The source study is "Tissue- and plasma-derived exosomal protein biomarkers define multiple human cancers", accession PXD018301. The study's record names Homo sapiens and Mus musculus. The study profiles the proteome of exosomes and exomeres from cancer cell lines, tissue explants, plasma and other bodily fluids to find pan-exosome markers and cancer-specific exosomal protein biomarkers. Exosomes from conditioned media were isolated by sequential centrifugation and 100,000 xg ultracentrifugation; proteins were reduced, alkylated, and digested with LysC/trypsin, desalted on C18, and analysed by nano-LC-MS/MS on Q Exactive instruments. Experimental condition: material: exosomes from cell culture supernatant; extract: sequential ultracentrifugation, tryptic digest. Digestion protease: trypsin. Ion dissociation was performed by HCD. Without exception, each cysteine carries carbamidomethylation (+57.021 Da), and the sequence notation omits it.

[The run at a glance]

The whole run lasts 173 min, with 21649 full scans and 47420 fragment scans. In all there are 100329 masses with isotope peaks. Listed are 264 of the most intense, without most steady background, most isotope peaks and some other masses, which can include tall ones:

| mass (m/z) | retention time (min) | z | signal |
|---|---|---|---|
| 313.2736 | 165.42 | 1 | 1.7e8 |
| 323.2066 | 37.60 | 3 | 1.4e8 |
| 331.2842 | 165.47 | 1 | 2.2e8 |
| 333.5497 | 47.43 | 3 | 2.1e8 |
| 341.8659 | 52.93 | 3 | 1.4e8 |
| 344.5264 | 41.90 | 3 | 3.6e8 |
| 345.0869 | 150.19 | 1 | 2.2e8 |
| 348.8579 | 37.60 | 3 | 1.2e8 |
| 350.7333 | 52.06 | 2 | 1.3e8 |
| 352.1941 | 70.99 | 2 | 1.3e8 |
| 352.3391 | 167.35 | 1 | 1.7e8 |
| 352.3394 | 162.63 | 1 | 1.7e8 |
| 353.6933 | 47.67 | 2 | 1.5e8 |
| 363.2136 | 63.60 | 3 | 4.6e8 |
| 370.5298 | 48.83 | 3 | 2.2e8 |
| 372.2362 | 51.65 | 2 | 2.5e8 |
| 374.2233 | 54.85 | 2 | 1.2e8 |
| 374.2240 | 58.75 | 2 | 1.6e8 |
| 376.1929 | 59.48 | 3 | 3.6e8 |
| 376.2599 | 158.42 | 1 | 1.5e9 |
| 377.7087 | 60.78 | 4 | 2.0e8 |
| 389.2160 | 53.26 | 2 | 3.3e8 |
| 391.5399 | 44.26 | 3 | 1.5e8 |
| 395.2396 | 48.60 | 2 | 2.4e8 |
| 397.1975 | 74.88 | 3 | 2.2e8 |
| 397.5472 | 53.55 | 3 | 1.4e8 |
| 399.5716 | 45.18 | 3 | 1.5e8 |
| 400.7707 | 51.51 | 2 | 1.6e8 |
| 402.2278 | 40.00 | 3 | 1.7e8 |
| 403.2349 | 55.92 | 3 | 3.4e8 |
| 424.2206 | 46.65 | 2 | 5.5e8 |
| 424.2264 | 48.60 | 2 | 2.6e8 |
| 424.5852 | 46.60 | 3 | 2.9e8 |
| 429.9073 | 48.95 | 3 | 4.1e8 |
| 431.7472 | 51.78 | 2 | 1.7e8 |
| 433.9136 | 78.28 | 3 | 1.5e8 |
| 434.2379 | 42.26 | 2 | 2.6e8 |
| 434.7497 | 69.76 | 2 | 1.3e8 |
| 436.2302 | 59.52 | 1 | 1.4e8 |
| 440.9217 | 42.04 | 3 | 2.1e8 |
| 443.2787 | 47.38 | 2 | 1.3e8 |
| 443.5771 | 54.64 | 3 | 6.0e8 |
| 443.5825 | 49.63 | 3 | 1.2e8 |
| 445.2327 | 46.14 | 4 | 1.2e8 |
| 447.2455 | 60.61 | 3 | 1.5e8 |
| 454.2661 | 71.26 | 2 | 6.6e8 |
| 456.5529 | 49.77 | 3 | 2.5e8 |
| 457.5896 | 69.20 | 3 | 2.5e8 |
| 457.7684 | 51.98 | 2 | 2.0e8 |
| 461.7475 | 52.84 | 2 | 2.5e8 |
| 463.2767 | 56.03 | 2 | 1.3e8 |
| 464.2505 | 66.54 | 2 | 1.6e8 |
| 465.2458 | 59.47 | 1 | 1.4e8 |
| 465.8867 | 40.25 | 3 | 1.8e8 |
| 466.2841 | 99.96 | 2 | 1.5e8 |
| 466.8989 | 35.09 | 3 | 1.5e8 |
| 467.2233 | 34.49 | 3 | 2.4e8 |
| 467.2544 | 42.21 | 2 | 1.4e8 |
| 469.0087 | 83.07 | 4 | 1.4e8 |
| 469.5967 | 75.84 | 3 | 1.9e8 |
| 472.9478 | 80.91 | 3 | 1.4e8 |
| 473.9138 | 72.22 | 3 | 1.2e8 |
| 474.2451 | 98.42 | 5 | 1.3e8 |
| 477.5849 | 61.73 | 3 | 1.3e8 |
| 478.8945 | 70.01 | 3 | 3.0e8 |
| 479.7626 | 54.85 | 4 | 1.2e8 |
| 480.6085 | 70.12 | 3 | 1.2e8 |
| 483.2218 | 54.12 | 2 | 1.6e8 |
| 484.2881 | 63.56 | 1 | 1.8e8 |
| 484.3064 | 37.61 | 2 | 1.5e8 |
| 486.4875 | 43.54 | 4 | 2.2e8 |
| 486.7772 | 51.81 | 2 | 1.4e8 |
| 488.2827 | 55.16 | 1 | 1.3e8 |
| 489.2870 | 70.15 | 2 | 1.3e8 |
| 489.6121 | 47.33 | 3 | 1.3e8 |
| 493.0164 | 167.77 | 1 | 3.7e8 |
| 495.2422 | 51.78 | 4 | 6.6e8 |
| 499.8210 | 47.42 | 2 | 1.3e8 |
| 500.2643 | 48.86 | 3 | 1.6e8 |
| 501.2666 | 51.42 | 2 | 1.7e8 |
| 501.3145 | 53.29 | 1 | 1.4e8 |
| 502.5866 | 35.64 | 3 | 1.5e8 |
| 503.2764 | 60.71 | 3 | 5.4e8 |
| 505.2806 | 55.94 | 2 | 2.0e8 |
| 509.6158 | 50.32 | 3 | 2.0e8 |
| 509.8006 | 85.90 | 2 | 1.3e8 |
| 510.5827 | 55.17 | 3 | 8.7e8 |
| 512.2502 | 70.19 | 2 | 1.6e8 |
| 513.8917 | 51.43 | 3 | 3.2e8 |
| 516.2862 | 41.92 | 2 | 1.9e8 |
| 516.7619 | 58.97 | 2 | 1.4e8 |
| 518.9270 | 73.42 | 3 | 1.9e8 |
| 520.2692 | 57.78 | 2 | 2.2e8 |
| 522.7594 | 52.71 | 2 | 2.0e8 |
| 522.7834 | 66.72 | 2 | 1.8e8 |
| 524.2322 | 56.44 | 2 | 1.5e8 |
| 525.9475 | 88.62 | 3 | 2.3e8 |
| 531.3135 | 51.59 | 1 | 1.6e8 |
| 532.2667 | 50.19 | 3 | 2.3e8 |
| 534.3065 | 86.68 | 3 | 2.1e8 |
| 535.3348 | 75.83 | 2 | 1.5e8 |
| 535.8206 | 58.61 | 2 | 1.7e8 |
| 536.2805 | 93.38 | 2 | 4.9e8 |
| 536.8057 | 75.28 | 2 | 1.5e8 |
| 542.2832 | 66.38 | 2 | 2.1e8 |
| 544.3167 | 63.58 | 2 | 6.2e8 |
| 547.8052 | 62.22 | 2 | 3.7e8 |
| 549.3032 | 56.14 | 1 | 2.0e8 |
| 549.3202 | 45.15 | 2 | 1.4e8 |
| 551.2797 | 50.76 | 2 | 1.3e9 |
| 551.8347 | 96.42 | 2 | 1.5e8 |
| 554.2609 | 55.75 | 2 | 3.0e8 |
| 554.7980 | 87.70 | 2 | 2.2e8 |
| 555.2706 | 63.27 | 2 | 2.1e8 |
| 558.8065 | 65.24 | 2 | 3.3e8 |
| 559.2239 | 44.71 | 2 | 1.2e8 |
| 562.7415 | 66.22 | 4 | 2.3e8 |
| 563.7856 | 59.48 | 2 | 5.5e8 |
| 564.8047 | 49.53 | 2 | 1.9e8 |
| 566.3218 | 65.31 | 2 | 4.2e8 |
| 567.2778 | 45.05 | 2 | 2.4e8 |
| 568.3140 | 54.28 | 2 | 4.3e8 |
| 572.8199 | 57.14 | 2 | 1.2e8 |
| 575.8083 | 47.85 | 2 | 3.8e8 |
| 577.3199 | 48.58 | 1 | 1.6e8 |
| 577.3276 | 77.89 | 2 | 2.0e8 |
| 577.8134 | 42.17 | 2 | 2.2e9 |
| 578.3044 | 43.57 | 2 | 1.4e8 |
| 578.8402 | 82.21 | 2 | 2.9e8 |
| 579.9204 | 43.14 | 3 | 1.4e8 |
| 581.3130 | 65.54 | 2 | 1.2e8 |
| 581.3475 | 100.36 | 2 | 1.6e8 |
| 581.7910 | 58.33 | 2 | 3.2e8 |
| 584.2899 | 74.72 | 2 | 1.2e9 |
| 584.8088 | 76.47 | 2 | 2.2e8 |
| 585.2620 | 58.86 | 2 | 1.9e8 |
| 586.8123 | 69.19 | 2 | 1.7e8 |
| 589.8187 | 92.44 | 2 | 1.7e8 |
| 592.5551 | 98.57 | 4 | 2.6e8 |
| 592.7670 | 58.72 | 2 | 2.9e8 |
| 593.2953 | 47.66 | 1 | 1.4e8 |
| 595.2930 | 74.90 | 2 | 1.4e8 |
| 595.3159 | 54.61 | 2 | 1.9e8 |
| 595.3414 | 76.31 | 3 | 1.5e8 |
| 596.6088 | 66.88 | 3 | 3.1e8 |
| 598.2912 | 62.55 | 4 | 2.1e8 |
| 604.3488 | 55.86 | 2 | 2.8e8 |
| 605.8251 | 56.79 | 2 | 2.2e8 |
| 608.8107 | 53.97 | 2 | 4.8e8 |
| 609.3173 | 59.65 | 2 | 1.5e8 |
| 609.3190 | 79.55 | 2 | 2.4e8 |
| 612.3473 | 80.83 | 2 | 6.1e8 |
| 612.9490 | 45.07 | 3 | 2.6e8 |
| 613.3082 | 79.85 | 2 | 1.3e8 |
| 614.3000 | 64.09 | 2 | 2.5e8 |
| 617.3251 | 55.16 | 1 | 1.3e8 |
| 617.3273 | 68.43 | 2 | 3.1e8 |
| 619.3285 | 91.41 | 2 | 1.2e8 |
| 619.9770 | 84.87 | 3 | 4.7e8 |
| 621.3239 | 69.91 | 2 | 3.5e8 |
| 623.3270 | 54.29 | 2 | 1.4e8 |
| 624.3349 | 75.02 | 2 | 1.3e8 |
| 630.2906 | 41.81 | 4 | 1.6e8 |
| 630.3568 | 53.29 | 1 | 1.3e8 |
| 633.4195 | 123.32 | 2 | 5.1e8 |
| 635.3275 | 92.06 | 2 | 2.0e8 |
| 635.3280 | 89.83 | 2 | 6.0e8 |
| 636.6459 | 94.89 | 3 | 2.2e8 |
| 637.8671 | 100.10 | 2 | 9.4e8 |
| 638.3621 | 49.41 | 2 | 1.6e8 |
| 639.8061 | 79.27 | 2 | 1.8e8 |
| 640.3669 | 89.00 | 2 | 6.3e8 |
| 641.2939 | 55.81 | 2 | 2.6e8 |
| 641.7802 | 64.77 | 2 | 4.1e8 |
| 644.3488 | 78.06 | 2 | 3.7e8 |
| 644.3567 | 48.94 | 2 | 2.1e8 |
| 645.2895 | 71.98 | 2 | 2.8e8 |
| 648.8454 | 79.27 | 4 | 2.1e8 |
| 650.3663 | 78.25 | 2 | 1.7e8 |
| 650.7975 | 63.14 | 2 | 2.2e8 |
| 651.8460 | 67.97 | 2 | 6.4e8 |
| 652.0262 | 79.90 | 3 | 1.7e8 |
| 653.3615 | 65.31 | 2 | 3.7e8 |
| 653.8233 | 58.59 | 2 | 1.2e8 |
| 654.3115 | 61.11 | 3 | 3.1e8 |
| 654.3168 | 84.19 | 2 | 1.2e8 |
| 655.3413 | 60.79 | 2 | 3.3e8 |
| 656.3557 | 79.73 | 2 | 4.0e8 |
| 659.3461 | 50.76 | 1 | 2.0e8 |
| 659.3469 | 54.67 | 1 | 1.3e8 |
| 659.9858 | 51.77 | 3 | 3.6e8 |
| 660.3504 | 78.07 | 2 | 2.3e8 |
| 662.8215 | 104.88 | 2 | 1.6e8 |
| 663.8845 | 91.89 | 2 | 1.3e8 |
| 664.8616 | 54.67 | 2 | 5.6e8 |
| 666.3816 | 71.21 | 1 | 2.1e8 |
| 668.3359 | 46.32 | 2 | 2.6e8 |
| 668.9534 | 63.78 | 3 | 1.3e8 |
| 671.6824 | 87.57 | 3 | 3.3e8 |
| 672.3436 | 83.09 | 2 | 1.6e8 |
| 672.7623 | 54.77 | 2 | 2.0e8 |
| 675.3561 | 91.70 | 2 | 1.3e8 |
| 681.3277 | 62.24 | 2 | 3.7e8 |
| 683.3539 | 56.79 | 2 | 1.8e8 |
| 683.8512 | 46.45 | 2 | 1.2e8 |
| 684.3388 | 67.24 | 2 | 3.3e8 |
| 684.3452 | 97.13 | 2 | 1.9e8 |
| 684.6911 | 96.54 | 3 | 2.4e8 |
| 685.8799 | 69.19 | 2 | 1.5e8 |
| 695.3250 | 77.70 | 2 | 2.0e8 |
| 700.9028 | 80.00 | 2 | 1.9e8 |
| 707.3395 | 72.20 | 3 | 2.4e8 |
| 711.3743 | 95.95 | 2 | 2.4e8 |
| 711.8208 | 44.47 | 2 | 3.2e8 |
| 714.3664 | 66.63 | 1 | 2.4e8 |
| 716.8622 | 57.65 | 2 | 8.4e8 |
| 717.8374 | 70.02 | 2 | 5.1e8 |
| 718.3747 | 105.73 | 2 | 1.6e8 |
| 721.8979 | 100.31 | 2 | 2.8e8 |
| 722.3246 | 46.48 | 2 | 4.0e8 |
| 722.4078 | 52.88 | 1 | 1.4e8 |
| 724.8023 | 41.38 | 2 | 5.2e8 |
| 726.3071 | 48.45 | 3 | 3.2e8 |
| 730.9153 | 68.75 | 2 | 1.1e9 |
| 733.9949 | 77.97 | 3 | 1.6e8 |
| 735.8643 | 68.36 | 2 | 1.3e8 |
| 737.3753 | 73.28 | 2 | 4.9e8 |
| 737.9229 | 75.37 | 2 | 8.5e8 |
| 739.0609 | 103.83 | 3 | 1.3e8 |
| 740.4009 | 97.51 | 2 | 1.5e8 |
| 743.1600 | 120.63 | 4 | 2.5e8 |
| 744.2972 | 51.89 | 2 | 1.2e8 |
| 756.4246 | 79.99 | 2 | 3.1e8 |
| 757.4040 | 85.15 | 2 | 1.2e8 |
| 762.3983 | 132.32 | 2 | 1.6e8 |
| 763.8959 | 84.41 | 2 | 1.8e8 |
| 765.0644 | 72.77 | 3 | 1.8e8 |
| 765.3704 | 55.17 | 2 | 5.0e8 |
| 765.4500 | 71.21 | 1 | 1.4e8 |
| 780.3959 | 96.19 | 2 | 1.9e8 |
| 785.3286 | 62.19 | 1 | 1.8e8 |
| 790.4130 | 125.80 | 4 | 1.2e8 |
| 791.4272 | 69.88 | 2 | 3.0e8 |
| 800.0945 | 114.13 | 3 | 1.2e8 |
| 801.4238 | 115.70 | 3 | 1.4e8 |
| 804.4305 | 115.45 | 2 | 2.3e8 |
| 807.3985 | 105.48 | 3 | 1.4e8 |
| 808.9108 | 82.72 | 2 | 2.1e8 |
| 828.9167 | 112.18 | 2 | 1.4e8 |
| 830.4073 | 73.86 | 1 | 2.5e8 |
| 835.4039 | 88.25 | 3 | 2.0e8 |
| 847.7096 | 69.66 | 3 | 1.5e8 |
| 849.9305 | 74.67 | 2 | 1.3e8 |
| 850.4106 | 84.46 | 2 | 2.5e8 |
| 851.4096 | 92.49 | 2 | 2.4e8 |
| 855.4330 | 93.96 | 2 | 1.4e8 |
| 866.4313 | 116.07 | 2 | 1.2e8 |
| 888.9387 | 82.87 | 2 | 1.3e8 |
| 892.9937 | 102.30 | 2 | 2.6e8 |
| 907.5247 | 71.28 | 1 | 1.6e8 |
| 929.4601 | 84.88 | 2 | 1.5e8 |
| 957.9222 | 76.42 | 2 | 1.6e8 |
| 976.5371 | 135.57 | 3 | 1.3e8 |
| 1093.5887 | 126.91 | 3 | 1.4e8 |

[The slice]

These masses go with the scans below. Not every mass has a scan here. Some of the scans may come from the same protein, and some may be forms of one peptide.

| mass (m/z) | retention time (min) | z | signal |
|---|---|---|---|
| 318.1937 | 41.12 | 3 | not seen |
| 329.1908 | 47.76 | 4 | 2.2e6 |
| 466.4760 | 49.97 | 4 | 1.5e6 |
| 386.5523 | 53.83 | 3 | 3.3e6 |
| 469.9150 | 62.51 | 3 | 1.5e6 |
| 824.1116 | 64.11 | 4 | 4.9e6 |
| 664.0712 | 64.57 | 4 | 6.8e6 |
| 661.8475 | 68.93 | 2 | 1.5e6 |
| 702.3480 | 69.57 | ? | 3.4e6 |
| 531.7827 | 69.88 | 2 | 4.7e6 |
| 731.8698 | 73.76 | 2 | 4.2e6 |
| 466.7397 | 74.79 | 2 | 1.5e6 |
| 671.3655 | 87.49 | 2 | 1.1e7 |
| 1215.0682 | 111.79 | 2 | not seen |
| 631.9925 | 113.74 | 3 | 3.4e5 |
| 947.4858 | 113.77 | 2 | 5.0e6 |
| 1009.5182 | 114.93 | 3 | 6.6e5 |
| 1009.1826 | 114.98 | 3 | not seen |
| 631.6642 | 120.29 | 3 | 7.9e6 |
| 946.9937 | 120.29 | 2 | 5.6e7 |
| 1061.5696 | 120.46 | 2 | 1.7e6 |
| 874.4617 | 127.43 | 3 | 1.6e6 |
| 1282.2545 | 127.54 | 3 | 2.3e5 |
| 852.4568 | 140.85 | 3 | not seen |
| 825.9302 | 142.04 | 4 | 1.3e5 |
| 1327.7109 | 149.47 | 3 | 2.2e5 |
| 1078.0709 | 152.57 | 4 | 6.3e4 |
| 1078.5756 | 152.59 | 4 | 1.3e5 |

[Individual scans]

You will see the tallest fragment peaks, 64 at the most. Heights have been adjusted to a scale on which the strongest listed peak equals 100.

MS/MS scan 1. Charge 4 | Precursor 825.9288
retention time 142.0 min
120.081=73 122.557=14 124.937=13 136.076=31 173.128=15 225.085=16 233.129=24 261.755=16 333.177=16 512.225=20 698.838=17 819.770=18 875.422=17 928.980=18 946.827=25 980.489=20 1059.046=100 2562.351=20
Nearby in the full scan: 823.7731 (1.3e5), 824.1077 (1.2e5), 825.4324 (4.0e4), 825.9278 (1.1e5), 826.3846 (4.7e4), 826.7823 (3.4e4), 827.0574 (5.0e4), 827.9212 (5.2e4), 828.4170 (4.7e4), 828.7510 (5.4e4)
Ions assigned: no assignments
Sequences that fit: unknown

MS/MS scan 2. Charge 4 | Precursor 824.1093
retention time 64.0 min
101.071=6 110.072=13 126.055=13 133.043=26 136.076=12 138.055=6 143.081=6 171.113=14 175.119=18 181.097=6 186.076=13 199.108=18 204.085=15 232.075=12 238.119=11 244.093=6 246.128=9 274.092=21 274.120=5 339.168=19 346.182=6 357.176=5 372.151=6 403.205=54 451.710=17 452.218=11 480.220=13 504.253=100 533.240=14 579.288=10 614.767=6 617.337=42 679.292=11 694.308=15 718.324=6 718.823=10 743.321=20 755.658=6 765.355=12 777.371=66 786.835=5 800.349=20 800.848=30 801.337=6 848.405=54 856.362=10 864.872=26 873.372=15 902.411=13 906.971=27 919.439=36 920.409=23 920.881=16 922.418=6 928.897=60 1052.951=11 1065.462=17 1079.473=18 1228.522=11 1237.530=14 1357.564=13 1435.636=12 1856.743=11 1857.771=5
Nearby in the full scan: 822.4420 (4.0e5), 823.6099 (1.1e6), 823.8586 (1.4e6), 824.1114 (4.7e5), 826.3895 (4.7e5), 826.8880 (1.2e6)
Ions assigned: {"y1 +R": 175.119, "y3 +GN": 346.182, "y4 +G": 403.205, "y5 +T": 504.253, "y6 +I": 617.337, "y7 +C": 777.371, "y8 +A": 848.405, "y9 +A": 919.439, "y10 +C": 1079.473, "y12 +GT": 1237.530, "y14 +PT": 1435.636, "y14^2": 718.324, "b2 +AA": 143.081, "b14^2": 801.337, "y9-NH3": 902.411, "y9-NH3^2": 451.710, "b16-H2O^2": 920.881, "internal PT-CO": 171.113, "internal PT-H2O": 181.097, "internal PT": 199.108, "internal CA": 232.075, "internal NE": 244.093, "internal CI-CO": 246.128, "internal CI": 274.120, "internal PTGT": 357.176, "internal EQN": 372.151, "immonium Q": 101.071, "immonium H": 110.072, "immonium C(cam)": 133.043, "immonium Y": 136.076, "y14^2 M+1": 718.823}
Sequences that fit:
1) AADAH[Oxidation]VDAHYYEQNEQPTGTCAACITGGNR (prob. 0.20)
2) AADAHVDAH[Oxidation]YYEQNEQPTGTCAACITGGNR (prob. 0.20)
3) other (prob. 0.60)
From: Adenosine kinase (Adk, P55264, Mus musculus), if the peptide is right

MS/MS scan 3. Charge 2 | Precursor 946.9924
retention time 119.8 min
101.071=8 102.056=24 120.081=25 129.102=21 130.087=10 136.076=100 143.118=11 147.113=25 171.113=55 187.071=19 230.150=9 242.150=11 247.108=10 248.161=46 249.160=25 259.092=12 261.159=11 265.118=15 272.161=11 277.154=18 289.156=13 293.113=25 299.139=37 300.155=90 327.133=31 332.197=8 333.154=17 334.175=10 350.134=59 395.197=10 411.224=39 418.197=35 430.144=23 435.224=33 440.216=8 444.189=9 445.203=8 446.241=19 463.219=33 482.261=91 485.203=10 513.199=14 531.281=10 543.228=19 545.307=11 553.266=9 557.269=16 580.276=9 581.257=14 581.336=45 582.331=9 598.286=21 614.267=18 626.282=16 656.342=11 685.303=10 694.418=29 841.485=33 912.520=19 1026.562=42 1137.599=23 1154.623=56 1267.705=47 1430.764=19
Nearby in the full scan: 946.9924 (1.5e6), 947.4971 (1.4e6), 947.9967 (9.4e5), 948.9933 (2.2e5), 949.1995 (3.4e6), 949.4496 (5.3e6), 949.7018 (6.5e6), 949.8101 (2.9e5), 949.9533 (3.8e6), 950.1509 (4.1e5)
Ions assigned: {"y1 +K": 147.113, "y2 +T": 248.161, "y3 +Y": 411.224, "y4 +A": 482.261, "y6 +LV": 694.418, "y7 +F": 841.485, "y8 +A": 912.520, "y9 +N": 1026.562, "y10 +Q": 1154.623, "y11 +L": 1267.705, "y12 +Y": 1430.764, "b2 +LG": 171.113, "b3 +E": 300.155, "b4 +Y": 463.219, "b5 +Y": 626.282, "y1-H2O": 129.102, "y1-NH3": 130.087, "y2-H2O": 230.150, "y10-NH3": 1137.599, "a2": 143.118, "a3": 272.161, "a4": 435.224, "a5": 598.286, "internal GE": 187.071, "internal LQ": 242.150, "internal YT-H2O": 247.108, "internal YL-CO": 249.160, "internal FL": 261.159, "internal YT": 265.118, "internal YL": 277.154, "internal EY": 293.113, "internal YY-CO": 299.139, "internal YY": 327.133, "internal AFL": 332.197, "internal NAF": 333.154, "internal VAY": 334.175, "internal GEY": 350.134, "internal YYL": 440.216, "internal NAFL": 446.241, "internal GEYY": 513.199, "immonium Q": 101.071, "immonium E": 102.056, "immonium F": 120.081, "immonium Y": 136.076}
Sequences that fit:
1) LGEYYLQNAFLVAYTK (prob. 0.99)
From: Alpha-fetoprotein (AFP, P02771)

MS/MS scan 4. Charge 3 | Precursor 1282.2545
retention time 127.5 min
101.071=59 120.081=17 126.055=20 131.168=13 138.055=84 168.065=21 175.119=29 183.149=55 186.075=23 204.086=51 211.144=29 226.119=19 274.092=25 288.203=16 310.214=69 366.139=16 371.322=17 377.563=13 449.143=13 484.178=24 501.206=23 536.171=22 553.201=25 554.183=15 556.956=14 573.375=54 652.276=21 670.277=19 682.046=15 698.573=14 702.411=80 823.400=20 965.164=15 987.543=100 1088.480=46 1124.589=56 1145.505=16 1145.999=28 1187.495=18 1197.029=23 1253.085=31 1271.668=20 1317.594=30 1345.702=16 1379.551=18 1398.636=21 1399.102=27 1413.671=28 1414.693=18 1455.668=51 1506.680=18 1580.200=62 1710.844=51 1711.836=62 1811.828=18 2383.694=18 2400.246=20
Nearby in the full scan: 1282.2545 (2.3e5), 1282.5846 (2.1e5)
Ions assigned: {"y1 +R": 175.119, "y2 +L": 288.203, "y5 +ATL": 573.375, "y6 +E": 702.411, "y9 +GLD": 987.543, "y10 +H": 1124.589, "y11 +F": 1271.668, "y19^2": 1088.480, "y20^2 +N[Deamidated]": 1145.999, "y22^2 +LT": 1253.085, "y23^2 +E": 1317.594, "y24^2 +Y": 1399.102, "y25^2 +L": 1455.668, "b5": 501.206, "b5-NH3": 484.178, "b7-NH3": 670.277, "immonium Q": 101.071, "immonium F": 120.081}
Sequences that fit:
1) SGQNNSVFTLYELTN[Deamidated]GEDTEDEEFHGLDEATLLR (prob. 0.85)
2) other (prob. 0.15)
From: Vacuolar protein-sorting-associated protein 25 (VPS25, Q9BRG1)

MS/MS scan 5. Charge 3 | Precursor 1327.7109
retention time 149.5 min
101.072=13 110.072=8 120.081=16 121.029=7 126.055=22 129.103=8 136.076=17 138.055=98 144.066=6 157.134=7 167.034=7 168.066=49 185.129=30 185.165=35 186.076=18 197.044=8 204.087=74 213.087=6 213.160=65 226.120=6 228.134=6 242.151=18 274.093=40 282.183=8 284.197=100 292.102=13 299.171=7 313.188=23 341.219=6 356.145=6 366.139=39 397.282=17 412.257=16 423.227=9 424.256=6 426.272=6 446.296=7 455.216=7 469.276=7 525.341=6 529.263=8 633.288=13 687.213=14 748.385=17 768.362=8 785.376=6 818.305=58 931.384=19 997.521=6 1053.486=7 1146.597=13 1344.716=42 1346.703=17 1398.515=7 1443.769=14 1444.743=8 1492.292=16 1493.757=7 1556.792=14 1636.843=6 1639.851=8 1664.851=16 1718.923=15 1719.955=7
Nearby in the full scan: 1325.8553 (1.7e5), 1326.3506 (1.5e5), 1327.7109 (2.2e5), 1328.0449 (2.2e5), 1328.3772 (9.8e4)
Ions assigned: {"y4": 446.296, "y10": 1146.597, "y12 +PT": 1344.716, "y13 +V": 1443.769, "y15 +FK": 1718.923, "y26^2": 1492.292, "y27^2 +E": 1556.792, "b2 +VI": 213.160, "b3 +A": 284.197, "b4 +L": 397.282, "b5 +Q": 525.341, "b11": 997.521, "y1-H2O": 129.103, "a2": 185.165, "internal ALQ": 313.188, "internal LQV": 341.219, "internal EPE": 356.145, "internal IALQ": 426.272, "immonium Q": 101.072, "immonium F": 120.081}
Sequences that fit:
1) VIALQAGGSAEPEEVVLEELQVFKVPTPITEMEISVK via the M+1 peak (prob. 0.90)
From: Semaphorin-3G (SEMA3G, Q9NS98)

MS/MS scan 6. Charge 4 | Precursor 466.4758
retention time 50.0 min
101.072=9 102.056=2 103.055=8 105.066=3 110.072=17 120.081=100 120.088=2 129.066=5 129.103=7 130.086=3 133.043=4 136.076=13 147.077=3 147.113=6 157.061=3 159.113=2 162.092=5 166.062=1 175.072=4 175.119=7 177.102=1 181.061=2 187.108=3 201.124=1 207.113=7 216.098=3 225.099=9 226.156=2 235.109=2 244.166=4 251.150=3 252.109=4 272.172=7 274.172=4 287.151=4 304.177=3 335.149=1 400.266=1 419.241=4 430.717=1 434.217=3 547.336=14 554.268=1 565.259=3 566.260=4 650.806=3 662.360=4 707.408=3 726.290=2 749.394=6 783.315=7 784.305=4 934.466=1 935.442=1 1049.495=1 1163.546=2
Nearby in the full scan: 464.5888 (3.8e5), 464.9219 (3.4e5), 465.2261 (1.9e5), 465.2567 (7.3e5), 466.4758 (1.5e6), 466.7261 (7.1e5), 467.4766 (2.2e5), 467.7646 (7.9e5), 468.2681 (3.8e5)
Ions assigned: {"y1 +K": 147.113, "y2 +P": 244.166, "y3 +R": 400.266, "y4 +F": 547.336, "y4^2": 274.172, "y5 +D": 662.360, "y6 +S": 749.394, "y8 +GQ": 934.466, "y9 +N[Deamidated]": 1049.495, "y10 +N": 1163.546, "y11^2 +H": 650.806, "b2 +FS": 235.109, "y1-H2O": 129.103, "y1-NH3": 130.086, "y2-H2O": 226.156, "y7-NH3^2": 430.717, "a2": 207.113, "internal SS-CO": 147.077, "internal SS-H2O": 157.061, "internal SS": 175.072, "internal SQ": 216.098, "internal IH": 251.150, "internal HN": 252.109, "internal FR": 304.177, "immonium Q": 101.072, "immonium H": 110.072, "immonium F": 120.081}
Sequences that fit:
1) FSSQIHNN[Deamidated]GQSDFRPK (prob. 0.90)
2) FSSQIHN[Deamidated]NGQSDFRPK (prob. 0.05)
From: Lysyl oxidase homolog 2 (LOXL2, Q9Y4K0)

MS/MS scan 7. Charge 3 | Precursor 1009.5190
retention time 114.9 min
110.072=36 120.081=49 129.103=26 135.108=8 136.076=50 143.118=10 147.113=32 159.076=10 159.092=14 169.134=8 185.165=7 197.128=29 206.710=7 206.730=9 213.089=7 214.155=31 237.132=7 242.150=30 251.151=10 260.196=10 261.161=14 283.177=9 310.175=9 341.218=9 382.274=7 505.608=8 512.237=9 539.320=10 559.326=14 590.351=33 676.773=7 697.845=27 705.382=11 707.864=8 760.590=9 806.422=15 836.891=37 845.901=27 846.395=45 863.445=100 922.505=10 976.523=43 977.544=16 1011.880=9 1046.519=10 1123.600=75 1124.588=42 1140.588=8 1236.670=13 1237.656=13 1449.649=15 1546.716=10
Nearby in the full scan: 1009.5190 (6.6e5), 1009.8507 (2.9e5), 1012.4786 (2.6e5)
Ions assigned: {"y1 +K": 147.113, "y2 +L": 260.196, "y6": 590.351, "y7 +D": 705.382, "y8 +T": 806.422, "y9 +G": 863.445, "y10 +L": 976.523, "y11 +F": 1123.600, "y12 +I": 1236.670, "b2 +QI": 242.150, "b3 +V": 341.218, "b15^2": 845.901, "y1-H2O": 129.103, "b8-NH3": 922.505, "b13-H2O^2": 697.845, "b15-H2O^2": 836.891, "a2": 214.155, "internal GT": 159.076, "internal IF": 261.161, "immonium F": 120.081, "immonium Y": 136.076}
Sequences that fit:
1) QIVVDRVEAEDGTYDVIFLGTDSGSVLK via the M+1 peak (prob. 0.90)
From: Semaphorin-3G (SEMA3G, Q9NS98)

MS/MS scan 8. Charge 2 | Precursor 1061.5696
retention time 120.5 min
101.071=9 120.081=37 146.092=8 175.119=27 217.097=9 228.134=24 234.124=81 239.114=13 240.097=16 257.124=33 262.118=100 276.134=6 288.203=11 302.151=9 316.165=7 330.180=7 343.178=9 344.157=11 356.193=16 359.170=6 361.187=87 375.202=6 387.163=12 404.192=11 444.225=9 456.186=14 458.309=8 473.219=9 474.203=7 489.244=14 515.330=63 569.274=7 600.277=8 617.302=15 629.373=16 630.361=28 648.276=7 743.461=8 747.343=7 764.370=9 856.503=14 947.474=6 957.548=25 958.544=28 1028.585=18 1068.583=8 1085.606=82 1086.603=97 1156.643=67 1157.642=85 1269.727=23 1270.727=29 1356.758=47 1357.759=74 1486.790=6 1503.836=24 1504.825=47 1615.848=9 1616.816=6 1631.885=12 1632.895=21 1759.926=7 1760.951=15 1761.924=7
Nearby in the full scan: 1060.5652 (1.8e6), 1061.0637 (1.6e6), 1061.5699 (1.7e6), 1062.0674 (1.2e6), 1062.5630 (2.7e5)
Ions assigned: {"y1 +R": 175.119, "y2 +L": 288.203, "y4 +NL": 515.330, "y5 +D": 630.361, "y10": 1157.642, "y12 +KA": 1356.758, "b8-NH3": 947.474, "y12 M+1": 1357.759}
Sequences that fit:
1) TCRAYLKAIVDTVDNLLR via the M+1 peak (prob. 0.50)
2) other (prob. 0.50)
From: Adhesion G protein-coupled receptor L2 (ADGRL2, O95490), if the peptide is right

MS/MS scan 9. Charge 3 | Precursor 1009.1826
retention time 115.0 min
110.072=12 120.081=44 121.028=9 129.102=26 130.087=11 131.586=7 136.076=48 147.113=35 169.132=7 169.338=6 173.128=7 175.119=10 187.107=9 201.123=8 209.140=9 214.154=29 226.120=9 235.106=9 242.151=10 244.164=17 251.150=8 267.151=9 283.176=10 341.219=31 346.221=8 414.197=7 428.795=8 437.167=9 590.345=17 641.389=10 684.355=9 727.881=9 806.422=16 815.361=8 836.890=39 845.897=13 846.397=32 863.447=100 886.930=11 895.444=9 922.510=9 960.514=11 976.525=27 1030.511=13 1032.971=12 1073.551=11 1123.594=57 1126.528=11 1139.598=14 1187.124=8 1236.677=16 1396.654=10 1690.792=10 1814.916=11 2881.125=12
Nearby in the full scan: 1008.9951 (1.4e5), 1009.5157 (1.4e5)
Ions assigned: {"y1 +K": 147.113, "y6": 590.345, "y8 +TD": 806.422, "y9 +G": 863.447, "y10 +L": 976.525, "y11 +F": 1123.594, "y12 +I": 1236.677, "b2 +QI": 242.151, "b3 +V": 341.219, "b10": 1139.598, "b15": 1690.792, "b15^2": 845.897, "b16^2 +V": 895.444, "y1-H2O": 129.102, "y1-NH3": 130.087, "b8-NH3": 922.510, "b15-H2O^2": 836.890, "b16-NH3^2": 886.930, "b19-NH3^2": 1073.551, "a2": 214.154, "internal SV": 187.107, "internal DGTY": 437.167, "immonium F": 120.081, "immonium Y": 136.076}
Sequences that fit:
1) QIVVDRVEAEDGTYDVIFLGTDSGSVLK (prob. 0.90)
From: Semaphorin-3G (SEMA3G, Q9NS98)

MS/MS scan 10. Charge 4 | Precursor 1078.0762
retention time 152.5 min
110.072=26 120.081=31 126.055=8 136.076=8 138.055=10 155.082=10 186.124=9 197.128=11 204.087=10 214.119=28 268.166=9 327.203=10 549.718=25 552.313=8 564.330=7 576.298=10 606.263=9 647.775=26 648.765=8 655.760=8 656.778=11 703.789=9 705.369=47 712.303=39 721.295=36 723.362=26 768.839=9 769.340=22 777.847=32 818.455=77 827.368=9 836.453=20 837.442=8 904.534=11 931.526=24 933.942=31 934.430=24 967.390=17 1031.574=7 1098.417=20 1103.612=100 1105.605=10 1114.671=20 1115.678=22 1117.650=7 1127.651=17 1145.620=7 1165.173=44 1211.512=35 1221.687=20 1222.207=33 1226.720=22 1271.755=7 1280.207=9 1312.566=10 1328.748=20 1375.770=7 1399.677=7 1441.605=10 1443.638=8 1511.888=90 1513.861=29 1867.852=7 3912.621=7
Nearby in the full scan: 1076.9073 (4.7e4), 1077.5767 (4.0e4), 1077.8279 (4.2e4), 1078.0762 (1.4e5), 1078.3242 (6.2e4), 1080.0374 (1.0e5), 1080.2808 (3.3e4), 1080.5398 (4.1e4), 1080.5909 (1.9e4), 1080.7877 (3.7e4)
Ions assigned: {"y5": 576.298, "y6 +F": 723.362, "y7 +I": 836.453, "y10 +PGI": 1103.612, "y10^2": 552.313, "y14": 1511.888, "y22^2": 1165.173, "y23^2 +L": 1221.687, "y25^2 +N[Deamidated]V": 1328.748, "b7": 967.390, "b8 +M": 1098.417, "b8^2": 549.718, "b9 +L": 1211.512, "b9^2": 606.263, "b10 +T": 1312.566, "b10^2": 656.778, "b11 +E": 1441.605, "b11^2": 721.295, "b12^2 +L": 777.847, "b13^2 +V": 827.368, "b15 +N[Deamidated]V": 1867.852, "b15^2": 934.430, "b24^2": 1399.677, "y6-H2O": 705.369, "y7-H2O": 818.455, "y8-H2O": 931.526, "b10-H2O^2": 647.775, "b11-H2O^2": 712.303, "b12-H2O^2": 768.839, "b12-NH3^2": 769.340, "internal PG": 155.082, "internal PV": 197.128, "internal LPG": 268.166, "immonium H": 110.072, "immonium F": 120.081}
Sequences that fit:
1) TRQCCFNMLTELVN[Deamidated]VLPGALTQHIPVLVPGIIFSLNDK (prob. 0.75)
2) TRQCCFNMLTELVNVLPGALTQHIPVLVPGIIFSLNDK via the M+1 peak (prob. 0.10)
3) other (prob. 0.15)
From: Cullin-associated NEDD8-dissociated protein 1 (CAND1, Q86VP6)

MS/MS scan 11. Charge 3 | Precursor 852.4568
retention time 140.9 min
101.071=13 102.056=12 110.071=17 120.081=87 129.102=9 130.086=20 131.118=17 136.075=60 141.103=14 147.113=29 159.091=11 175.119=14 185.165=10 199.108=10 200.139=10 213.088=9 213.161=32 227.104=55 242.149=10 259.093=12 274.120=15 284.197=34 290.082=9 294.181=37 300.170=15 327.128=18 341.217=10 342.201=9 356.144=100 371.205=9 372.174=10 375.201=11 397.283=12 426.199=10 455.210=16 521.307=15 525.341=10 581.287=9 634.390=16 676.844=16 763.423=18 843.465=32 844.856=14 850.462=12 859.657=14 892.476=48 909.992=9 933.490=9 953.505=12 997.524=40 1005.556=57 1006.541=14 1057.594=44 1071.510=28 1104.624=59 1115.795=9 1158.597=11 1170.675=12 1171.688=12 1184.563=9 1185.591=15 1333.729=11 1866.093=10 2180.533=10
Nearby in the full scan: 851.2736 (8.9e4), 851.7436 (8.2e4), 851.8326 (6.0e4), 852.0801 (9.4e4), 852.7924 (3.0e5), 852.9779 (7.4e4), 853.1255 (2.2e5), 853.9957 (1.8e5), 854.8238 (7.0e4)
Ions assigned: {"y1 +K": 147.113, "y2 +F": 294.181, "y4 +QV": 521.307, "y5 +L": 634.390, "y6 +E": 763.423, "y7 +E": 892.476, "y8 +L": 1005.556, "y9 +V": 1104.624, "b2 +VI": 213.161, "b3 +A": 284.197, "b4 +L": 397.283, "b5 +Q": 525.341, "b11": 997.524, "y1-H2O": 129.102, "y1-NH3": 130.086, "b10-H2O": 850.462, "a2": 185.165, "internal LQV": 341.217, "internal VLE": 342.201, "internal EPE": 356.144, "internal LEE": 372.174, "internal QVF": 375.201, "internal PEEV": 455.210, "immonium Q": 101.071, "immonium E": 102.056, "immonium F": 120.081}
Sequences that fit:
1) VIALQAGGSAEPEEVVLEELQVFK (prob. 0.99)
From: Semaphorin-3G (SEMA3G, Q9NS98)

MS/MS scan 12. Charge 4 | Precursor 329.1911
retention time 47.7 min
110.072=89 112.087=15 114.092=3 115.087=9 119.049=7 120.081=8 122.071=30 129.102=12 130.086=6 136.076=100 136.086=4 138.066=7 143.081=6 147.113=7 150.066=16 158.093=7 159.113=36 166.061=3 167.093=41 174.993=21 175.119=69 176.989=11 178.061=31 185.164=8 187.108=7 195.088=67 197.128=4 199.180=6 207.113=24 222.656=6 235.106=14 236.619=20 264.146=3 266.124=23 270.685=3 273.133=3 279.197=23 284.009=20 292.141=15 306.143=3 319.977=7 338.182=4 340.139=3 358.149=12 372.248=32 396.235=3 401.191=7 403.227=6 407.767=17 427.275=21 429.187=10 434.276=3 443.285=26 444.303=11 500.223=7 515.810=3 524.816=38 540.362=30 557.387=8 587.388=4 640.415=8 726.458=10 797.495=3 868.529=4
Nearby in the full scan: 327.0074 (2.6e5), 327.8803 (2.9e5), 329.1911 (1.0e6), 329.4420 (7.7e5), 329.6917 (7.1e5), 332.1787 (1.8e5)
Ions assigned: {"y1 +R": 175.119, "y3 +IR": 444.303, "y3^2": 222.656, "y4 +I": 557.387, "y4^2": 279.197, "y6^2 +SV": 372.248, "y7^2 +A": 407.767, "y8^2 +A": 443.285, "y9^2 +Y": 524.816, "b3 +AGH": 266.124, "b4 +Y": 429.187, "b5 +A": 500.223, "y1-NH3": 158.093, "y3-NH3": 427.275, "y4-NH3": 540.362, "y4-NH3^2": 270.685, "y6-NH3": 726.458, "y7-NH3": 797.495, "y8-NH3": 868.529, "y8-H2O^2": 434.276, "y9-H2O^2": 515.810, "a4": 401.191, "internal AA-CO": 115.087, "internal AA": 143.081, "internal SV-CO": 159.113, "internal GH-CO": 167.093, "internal SV": 187.108, "internal GH": 195.088, "internal YA-CO": 207.113, "internal YA": 235.106, "internal YAA": 306.143, "internal GHY": 358.149, "immonium H": 110.072, "immonium R-NH3": 112.087, "immonium Y": 136.076}
Sequences that fit:
1) AGHYAASVIIRR (prob. 0.99)
From: Adenosine kinase (Adk, P55264, Mus musculus)

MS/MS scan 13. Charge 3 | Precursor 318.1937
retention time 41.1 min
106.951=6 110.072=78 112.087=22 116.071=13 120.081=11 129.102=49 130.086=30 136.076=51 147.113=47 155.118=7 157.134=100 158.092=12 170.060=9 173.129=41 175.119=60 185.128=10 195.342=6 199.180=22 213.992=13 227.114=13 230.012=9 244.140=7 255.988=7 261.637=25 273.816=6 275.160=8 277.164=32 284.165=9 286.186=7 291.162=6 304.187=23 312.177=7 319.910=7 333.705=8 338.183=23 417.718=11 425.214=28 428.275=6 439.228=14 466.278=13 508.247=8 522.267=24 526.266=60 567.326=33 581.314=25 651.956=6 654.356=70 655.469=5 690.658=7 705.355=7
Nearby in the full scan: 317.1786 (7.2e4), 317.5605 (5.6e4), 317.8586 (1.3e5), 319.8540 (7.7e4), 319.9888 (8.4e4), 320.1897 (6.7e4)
Ions assigned: {"y1 +K": 147.113, "y3 +YR": 466.278, "y4 +T": 567.326, "y4^2": 284.165, "y5 +S": 654.356, "b2 +AI": 185.128, "y1-H2O": 129.102, "y1-NH3": 130.086, "y2-NH3": 286.186, "y4-H2O^2": 275.160, "a2": 157.134, "internal STYR": 508.247, "immonium R-NH3": 112.087, "immonium Y": 136.076}
Sequences that fit:
1) AILSTYRK via the M+1 peak (prob. 0.99)
From: Lysyl oxidase homolog 2 (LOXL2, Q9Y4K0)

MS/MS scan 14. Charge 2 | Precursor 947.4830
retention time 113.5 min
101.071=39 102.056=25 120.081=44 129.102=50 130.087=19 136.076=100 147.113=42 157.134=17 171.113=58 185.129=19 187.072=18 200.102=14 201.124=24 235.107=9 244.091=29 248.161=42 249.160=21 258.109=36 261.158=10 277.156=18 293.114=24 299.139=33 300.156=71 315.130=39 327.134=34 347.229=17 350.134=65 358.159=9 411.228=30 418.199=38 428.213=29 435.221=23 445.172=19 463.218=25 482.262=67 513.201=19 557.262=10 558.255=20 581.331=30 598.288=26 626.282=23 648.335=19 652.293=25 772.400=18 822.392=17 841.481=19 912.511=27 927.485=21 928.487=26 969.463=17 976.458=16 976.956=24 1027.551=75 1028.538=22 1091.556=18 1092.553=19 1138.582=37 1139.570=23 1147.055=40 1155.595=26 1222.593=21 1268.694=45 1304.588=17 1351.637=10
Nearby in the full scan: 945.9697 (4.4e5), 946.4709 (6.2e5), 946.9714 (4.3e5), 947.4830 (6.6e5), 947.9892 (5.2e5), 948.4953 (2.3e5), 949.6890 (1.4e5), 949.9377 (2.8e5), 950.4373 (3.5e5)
Relative to scan 3, this peptide measures about 0.98 Da heavier. Recurring here: that scan's b4, b5, y1, y2, y3, y4, y7 and y8. Shifted by that mass: scan 3's y9 to 1027.551, y10 to 1155.595, y11 to 1268.694.
Ions assigned: {"y1 +K": 147.113, "y2 +T": 248.161, "y3 +Y": 411.228, "y4 +A": 482.262, "y5 +V": 581.331, "y7 +FL": 841.481, "y8 +A": 912.511, "y9 +N[Deamidated]": 1027.551, "y10 +Q": 1155.595, "y11 +L": 1268.694, "b2 +LG": 171.113, "b3 +E": 300.156, "b4 +Y": 463.218, "b5 +Y": 626.282, "y1-H2O": 129.102, "y1-NH3": 130.087, "y10-NH3": 1138.582, "a4": 435.221, "a5": 598.288, "internal GE": 187.072, "internal AY": 235.107, "internal QN[Deamidated]": 244.091, "internal YL-CO": 249.160, "internal FL": 261.158, "internal YL": 277.156, "internal EY": 293.114, "internal YY-CO": 299.139, "internal QN[Deamidated]A": 315.130, "internal YY": 327.134, "internal GEY": 350.134, "internal LQN[Deamidated]A": 428.213, "internal GEYY": 513.201, "immonium Q": 101.071, "immonium E": 102.056, "immonium F": 120.081, "immonium Y": 136.076}
Sequences that fit:
1) LGEYYLQN[Deamidated]AFLVAYTK (prob. 0.99)
From: Alpha-fetoprotein (AFP, P02771)

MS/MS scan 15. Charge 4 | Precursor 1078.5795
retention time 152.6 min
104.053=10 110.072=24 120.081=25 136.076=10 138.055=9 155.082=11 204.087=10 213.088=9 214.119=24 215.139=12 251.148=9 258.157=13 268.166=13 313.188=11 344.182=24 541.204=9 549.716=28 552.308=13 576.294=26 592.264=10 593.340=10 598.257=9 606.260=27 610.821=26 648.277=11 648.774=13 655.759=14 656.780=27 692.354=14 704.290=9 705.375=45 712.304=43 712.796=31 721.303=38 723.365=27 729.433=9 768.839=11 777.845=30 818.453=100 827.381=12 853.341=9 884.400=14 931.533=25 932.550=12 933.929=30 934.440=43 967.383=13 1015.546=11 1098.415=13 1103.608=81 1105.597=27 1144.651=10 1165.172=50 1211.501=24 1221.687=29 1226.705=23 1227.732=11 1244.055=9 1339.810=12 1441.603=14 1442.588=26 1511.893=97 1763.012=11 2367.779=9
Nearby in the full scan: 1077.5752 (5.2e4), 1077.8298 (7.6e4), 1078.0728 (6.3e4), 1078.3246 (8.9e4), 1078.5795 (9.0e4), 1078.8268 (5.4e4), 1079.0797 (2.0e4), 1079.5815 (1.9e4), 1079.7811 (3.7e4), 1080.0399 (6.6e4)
Ions assigned: {"y5": 576.294, "y6 +F": 723.365, "y10": 1103.608, "y10^2": 552.308, "y14": 1511.893, "y22^2": 1165.172, "y23^2 +L": 1221.687, "b2 +TR": 258.157, "b6": 853.341, "b7 +N": 967.383, "b8 +M": 1098.415, "b8^2": 549.716, "b9 +L": 1211.501, "b9^2": 606.260, "b10^2 +T": 656.780, "b11 +E": 1441.603, "b11^2": 721.303, "b12^2 +L": 777.845, "b13^2 +V": 827.381, "b14^2 +N": 884.400, "b15^2 +V": 933.929, "y7-H2O": 818.453, "y8-H2O": 931.533, "b8-NH3^2": 541.204, "b10-NH3^2": 648.277, "b11-H2O^2": 712.304, "b11-NH3^2": 712.796, "b12-H2O^2": 768.839, "internal PG": 155.082, "internal VN": 214.119, "internal LT": 215.139, "internal HI": 251.148, "internal LPG": 268.166, "internal VNV": 313.188, "internal LTE": 344.182, "immonium M": 104.053, "immonium H": 110.072, "immonium F": 120.081, "b10-NH3^2 M+1": 648.774}
Sequences that fit:
1) TRQCCFNMLTELVNVLPGALTQHIPVLVPGIIFSLNDK via the M+3 peak (prob. 0.90)
From: Cullin-associated NEDD8-dissociated protein 1 (CAND1, Q86VP6)

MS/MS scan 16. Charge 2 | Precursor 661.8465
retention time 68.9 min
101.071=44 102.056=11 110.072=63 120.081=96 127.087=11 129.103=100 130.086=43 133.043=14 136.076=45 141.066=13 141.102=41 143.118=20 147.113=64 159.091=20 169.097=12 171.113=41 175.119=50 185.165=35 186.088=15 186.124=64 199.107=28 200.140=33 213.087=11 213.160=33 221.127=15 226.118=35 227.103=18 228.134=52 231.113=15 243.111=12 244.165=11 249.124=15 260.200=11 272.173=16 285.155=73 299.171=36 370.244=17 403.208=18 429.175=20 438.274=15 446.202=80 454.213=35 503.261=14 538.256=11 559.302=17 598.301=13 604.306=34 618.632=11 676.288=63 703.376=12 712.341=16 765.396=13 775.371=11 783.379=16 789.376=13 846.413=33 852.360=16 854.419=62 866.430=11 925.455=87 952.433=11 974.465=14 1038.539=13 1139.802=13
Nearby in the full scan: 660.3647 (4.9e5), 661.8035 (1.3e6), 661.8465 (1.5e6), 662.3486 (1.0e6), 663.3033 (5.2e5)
Ions assigned: {"y1 +K": 147.113, "y3 +YK": 438.274, "y4 +C": 598.301, "y5 +N": 712.341, "y6 +A": 783.379, "y7 +A": 854.419, "y8 +A": 925.455, "y9 +L": 1038.539, "b2 +VA": 171.113, "b3 +N": 285.155, "y1-H2O": 129.103, "y1-NH3": 130.086, "a2": 143.118, "internal ANL": 299.171, "immonium C(cam)": 133.043, "immonium Y": 136.076}
Sequences that fit:
1) VANLAAANCYKK (prob. 0.99)
From: Adenosine kinase (Adk, P55264, Mus musculus)

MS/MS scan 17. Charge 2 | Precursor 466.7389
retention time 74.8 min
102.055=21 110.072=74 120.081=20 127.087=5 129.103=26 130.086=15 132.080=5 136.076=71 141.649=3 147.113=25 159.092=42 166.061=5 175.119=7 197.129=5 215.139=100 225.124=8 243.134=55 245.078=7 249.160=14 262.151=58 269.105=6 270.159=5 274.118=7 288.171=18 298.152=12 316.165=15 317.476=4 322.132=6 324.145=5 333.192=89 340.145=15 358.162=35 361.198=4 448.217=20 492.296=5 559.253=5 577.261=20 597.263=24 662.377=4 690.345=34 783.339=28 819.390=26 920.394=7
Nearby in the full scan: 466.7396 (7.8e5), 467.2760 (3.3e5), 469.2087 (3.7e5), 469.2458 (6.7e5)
Ions assigned: {"y1 +K": 147.113, "y2 +W": 333.192, "y3 +D": 448.217, "y4 +E": 577.261, "y5 +L": 690.345, "y6 +E": 819.390, "b2 +IE": 243.134, "y1-H2O": 129.103, "y1-NH3": 130.086, "y2-NH3": 316.165, "y4-H2O": 559.253, "b2-H2O": 225.124, "a2": 215.139, "internal ED": 245.078, "internal LED": 358.162, "immonium E": 102.055, "immonium W": 159.092}
Sequences that fit:
1) IELEDWK (prob. 0.99)
From: Angiopoietin-related protein 3 (ANGPTL3, Q9Y5C1)

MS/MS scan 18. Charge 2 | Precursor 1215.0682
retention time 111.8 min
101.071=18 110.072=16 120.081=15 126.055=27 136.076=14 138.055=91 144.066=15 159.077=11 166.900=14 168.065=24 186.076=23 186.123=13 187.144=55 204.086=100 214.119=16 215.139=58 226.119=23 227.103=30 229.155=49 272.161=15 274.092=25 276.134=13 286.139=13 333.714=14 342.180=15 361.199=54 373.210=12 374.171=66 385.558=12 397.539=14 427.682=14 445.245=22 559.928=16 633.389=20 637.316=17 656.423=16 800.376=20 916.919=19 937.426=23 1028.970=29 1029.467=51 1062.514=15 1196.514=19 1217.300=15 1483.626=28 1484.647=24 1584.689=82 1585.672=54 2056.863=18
Ions assigned: {"y2 +WR": 361.199, "y4 +FE": 637.316, "y5 +Y": 800.376, "y6 +H": 937.426, "y8 +CV": 1196.514, "y11 +ATD": 1483.626, "y12 +T": 1584.689, "y16^2": 1028.970, "b2 +TL": 215.139, "b3 +G": 272.161, "b4 +T": 373.210, "a2": 187.144, "internal PEF": 374.171, "immonium H": 110.072, "immonium F": 120.081, "immonium Y": 136.076, "y16^2 M+1": 1029.467}
Sequences that fit:
1) TLGTPEFVTATDCVHYFEWR (prob. 0.99)
From: Cation-independent mannose-6-phosphate receptor (Igf2r, Q07113, Mus musculus)

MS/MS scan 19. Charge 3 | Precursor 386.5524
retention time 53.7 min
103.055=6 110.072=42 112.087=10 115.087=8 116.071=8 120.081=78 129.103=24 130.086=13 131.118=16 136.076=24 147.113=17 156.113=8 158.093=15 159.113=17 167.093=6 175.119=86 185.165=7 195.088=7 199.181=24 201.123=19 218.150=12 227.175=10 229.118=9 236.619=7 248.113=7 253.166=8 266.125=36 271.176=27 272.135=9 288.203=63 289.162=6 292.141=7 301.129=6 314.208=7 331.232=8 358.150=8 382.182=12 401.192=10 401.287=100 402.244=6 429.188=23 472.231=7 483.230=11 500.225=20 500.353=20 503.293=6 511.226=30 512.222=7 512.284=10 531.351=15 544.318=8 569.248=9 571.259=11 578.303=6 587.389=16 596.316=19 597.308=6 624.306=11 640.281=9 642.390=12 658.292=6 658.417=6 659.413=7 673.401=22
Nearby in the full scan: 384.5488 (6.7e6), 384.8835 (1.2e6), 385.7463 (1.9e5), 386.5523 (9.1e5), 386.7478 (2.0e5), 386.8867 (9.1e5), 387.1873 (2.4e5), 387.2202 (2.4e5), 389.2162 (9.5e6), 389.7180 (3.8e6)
Relative to scan 12, the neutral mass is about 156.10 Da lighter. Shared peaks include that scan's b3, b4, b5 and y1. Moved by the same mass: scan 12's y3 to 288.203 (y2 here), y4 to 401.287 (y3 here).
Ions assigned: {"y1 +R": 175.119, "y2 +I": 288.203, "y3 +I": 401.287, "y4 +V": 500.353, "y5 +S": 587.389, "y6 +A": 658.417, "b3 +AGH": 266.125, "b4 +Y": 429.188, "b5 +A": 500.225, "b6 +A": 571.259, "b7 +S": 658.292, "y1-NH3": 158.093, "y2-NH3": 271.176, "b3-H2O": 248.113, "b7-H2O": 640.281, "a4": 401.192, "a5": 472.231, "internal GH-CO": 167.093, "internal GH": 195.088, "internal II-CO": 199.181, "internal II": 227.175, "internal HY": 301.129, "internal GHY": 358.150, "immonium H": 110.072, "immonium R-NH3": 112.087, "immonium Y": 136.076}
Sequences that fit:
1) AGHYAASVIIR (prob. 0.99)
From: Adenosine kinase (Adk, P55264, Mus musculus)

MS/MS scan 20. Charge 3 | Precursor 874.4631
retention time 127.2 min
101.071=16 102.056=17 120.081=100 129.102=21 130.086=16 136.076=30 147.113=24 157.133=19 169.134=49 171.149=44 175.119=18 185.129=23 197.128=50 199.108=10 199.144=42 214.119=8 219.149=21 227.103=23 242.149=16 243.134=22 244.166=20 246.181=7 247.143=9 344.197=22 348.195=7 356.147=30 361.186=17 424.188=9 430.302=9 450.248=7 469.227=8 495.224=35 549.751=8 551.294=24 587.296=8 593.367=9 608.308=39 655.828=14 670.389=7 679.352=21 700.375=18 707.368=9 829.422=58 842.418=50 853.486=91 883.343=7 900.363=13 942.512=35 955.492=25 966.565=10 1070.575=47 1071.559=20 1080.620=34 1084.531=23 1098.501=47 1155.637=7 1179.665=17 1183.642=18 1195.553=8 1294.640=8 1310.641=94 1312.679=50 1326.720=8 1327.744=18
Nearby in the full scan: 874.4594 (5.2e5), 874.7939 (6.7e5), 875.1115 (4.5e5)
Ions assigned: {"y1 +R": 175.119, "y3 +FQ": 450.248, "y4 +T": 551.294, "y5 +Q": 679.352, "y6 +Y": 842.418, "y7 +L": 955.492, "y8 +E": 1084.531, "b5": 587.296, "b6 +L": 700.375, "b7 +E": 829.422, "b8 +L": 942.512, "b9 +Q": 1070.575, "b10 +L": 1183.642, "b11 +E": 1312.679, "y19-NH3^2": 1179.665, "immonium Q": 101.071, "immonium E": 102.056, "immonium F": 120.081, "immonium Y": 136.076}
Sequences that fit:
1) MDRALLELQLEPKELYQTFQR (prob. 0.99)
From: Elongation factor 2 (Eef2, Q3UZ14, Mus musculus)

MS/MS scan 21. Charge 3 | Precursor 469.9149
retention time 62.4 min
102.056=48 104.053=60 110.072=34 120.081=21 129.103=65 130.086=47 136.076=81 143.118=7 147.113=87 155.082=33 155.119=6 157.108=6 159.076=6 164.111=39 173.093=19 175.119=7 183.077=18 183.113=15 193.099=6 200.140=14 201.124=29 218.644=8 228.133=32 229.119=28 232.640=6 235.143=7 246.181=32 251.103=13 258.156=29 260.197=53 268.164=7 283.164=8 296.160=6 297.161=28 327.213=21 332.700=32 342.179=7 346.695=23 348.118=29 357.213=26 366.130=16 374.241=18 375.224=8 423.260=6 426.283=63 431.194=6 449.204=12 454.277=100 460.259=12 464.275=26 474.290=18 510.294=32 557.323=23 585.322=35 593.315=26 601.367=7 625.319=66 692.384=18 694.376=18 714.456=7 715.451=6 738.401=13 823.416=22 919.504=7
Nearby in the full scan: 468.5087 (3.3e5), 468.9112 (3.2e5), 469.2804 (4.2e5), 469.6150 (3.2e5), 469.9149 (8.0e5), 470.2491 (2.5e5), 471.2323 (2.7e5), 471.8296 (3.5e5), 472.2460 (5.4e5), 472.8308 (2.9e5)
Ions assigned: {"y1 +K": 147.113, "y2 +V": 246.181, "y3 +E": 375.224, "y4 +V": 474.290, "y6 +GY": 694.376, "y7 +E": 823.416, "b2 +RT": 258.156, "b4 +PV": 454.277, "b5 +M": 585.322, "y1-H2O": 129.103, "y1-NH3": 130.086, "y3-H2O": 357.213, "a3": 327.213, "a4": 426.283, "a5": 557.323, "internal EGYV": 449.204, "immonium E": 102.056, "immonium M": 104.053, "immonium Y": 136.076}
Sequences that fit:
1) RTPVMEGYVEVK (prob. 0.99)
From: Lysyl oxidase homolog 2 (LOXL2, Q9Y4K0)
Apparently also in the isolation window: GIRHEVININLK, 3+, precursor 469.28. Ions: y2 260.197, y3 374.241, b4 464.275, b5 593.315, y5 601.367, b6 692.384, b8 919.504

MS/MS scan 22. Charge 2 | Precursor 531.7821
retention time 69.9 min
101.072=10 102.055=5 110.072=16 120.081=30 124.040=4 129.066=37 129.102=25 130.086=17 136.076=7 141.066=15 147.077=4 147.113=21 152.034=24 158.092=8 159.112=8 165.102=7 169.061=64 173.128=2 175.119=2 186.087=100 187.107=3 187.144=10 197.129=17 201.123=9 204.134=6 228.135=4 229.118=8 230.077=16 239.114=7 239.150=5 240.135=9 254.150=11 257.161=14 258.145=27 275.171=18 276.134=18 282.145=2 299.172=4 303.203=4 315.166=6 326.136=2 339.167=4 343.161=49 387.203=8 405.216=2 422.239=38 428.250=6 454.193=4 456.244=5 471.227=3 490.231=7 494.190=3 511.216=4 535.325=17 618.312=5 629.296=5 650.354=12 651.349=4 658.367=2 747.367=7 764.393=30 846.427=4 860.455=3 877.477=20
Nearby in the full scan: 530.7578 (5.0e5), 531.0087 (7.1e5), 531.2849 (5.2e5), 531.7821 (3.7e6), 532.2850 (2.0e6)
Ions assigned: {"y1 +K": 147.113, "y2 +Q": 275.171, "y3 +F": 422.239, "y4 +I": 535.325, "y5 +D": 650.354, "y6 +N": 764.393, "y7 +I": 877.477, "b2 +GQ": 186.087, "b3 +I": 299.172, "y1-H2O": 129.102, "y1-NH3": 130.086, "y2-H2O": 257.161, "y2-NH3": 258.145, "y3-NH3": 405.216, "y6-NH3": 747.367, "y7-NH3": 860.455, "b2-NH3": 169.061, "b3-NH3": 282.145, "b5-NH3": 511.216, "a2": 158.092, "internal DI-CO": 201.123, "internal IN": 228.135, "internal DI": 229.118, "internal ND": 230.077, "internal FQ": 276.134, "internal IND": 343.161, "internal INDI": 456.244, "internal NDIF": 490.231, "immonium Q": 101.072, "immonium F": 120.081}
Sequences that fit:
1) GQINDIFQK (prob. 0.99)
From: Angiopoietin-related protein 3 (ANGPTL3, Q9Y5C1)

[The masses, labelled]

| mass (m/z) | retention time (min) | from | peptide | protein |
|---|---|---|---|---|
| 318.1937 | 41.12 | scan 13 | AILSTYRK via the M+1 peak | LOXL2 |
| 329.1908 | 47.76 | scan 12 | AGHYAASVIIRR | Adk |
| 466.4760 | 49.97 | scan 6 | FSSQIHNN[Deamidated]GQSDFRPK (site uncertain) | LOXL2 |
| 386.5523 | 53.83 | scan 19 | AGHYAASVIIR | Adk |
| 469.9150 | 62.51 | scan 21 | RTPVMEGYVEVK | LOXL2 |
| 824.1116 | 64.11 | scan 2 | AADAH[Oxidation]VDAHYYEQNEQPTGTCAACITGGNR (only a guess) | Adk, if the peptide is right |
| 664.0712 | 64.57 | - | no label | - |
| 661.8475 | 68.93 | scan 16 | VANLAAANCYKK | Adk |
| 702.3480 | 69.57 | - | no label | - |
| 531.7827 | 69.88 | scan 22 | GQINDIFQK | ANGPTL3 |
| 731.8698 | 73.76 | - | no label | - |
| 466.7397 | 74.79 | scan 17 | IELEDWK | ANGPTL3 |
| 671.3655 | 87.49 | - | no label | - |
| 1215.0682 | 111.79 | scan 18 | TLGTPEFVTATDCVHYFEWR | Igf2r |
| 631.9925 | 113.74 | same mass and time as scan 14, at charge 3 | LGEYYLQN[Deamidated]AFLVAYTK | AFP |
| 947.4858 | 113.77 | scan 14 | LGEYYLQN[Deamidated]AFLVAYTK | AFP |
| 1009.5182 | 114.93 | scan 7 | QIVVDRVEAEDGTYDVIFLGTDSGSVLK via the M+1 peak | SEMA3G |
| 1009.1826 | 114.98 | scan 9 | QIVVDRVEAEDGTYDVIFLGTDSGSVLK | SEMA3G |
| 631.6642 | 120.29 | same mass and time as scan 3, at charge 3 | LGEYYLQNAFLVAYTK | AFP |
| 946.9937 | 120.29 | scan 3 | LGEYYLQNAFLVAYTK | AFP |
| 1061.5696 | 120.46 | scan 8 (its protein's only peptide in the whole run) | TCRAYLKAIVDTVDNLLR via the M+1 peak (only a guess) | ADGRL2, if the peptide is right (rests on one peptide) |
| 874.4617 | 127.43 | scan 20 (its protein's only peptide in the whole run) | MDRALLELQLEPKELYQTFQR | Eef2 (rests on one peptide) |
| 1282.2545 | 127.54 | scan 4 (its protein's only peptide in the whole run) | SGQNNSVFTLYELTN[Deamidated]GEDTEDEEFHGLDEATLLR | VPS25 (rests on one peptide) |
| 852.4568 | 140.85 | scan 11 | VIALQAGGSAEPEEVVLEELQVFK | SEMA3G |
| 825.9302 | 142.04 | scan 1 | no label | - |
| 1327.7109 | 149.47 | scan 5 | VIALQAGGSAEPEEVVLEELQVFKVPTPITEMEISVK via the M+1 peak | SEMA3G |
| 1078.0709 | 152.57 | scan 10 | TRQCCFNMLTELVN[Deamidated]VLPGALTQHIPVLVPGIIFSLNDK (uncertain) | CAND1 |
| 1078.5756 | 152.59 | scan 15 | TRQCCFNMLTELVNVLPGALTQHIPVLVPGIIFSLNDK via the M+3 peak | CAND1 |

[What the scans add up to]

- Scans 5, 7, 9 and 11: 3 peptides of Semaphorin-3G (SEMA3G, Q9NS98). These scans cover residues 438-502 of its 782 residues.
- Scans 6, 13 and 21: 3 peptides of Lysyl oxidase homolog 2 (LOXL2, Q9Y4K0). These scans cover residues 190-209 and 599-614 of its 774 residues.
- Scans 12, 16 and 19: 3 peptides of Adenosine kinase (Adk, P55264, Mus musculus). These scans cover residues 151-162 and 338-349 of its 361 residues. Scan 2 may belong here too.
- Scans 17 and 22: 2 peptides of Angiopoietin-related protein 3 (ANGPTL3, Q9Y5C1). These scans cover residues 66-74 and 333-339 of its 460 residues.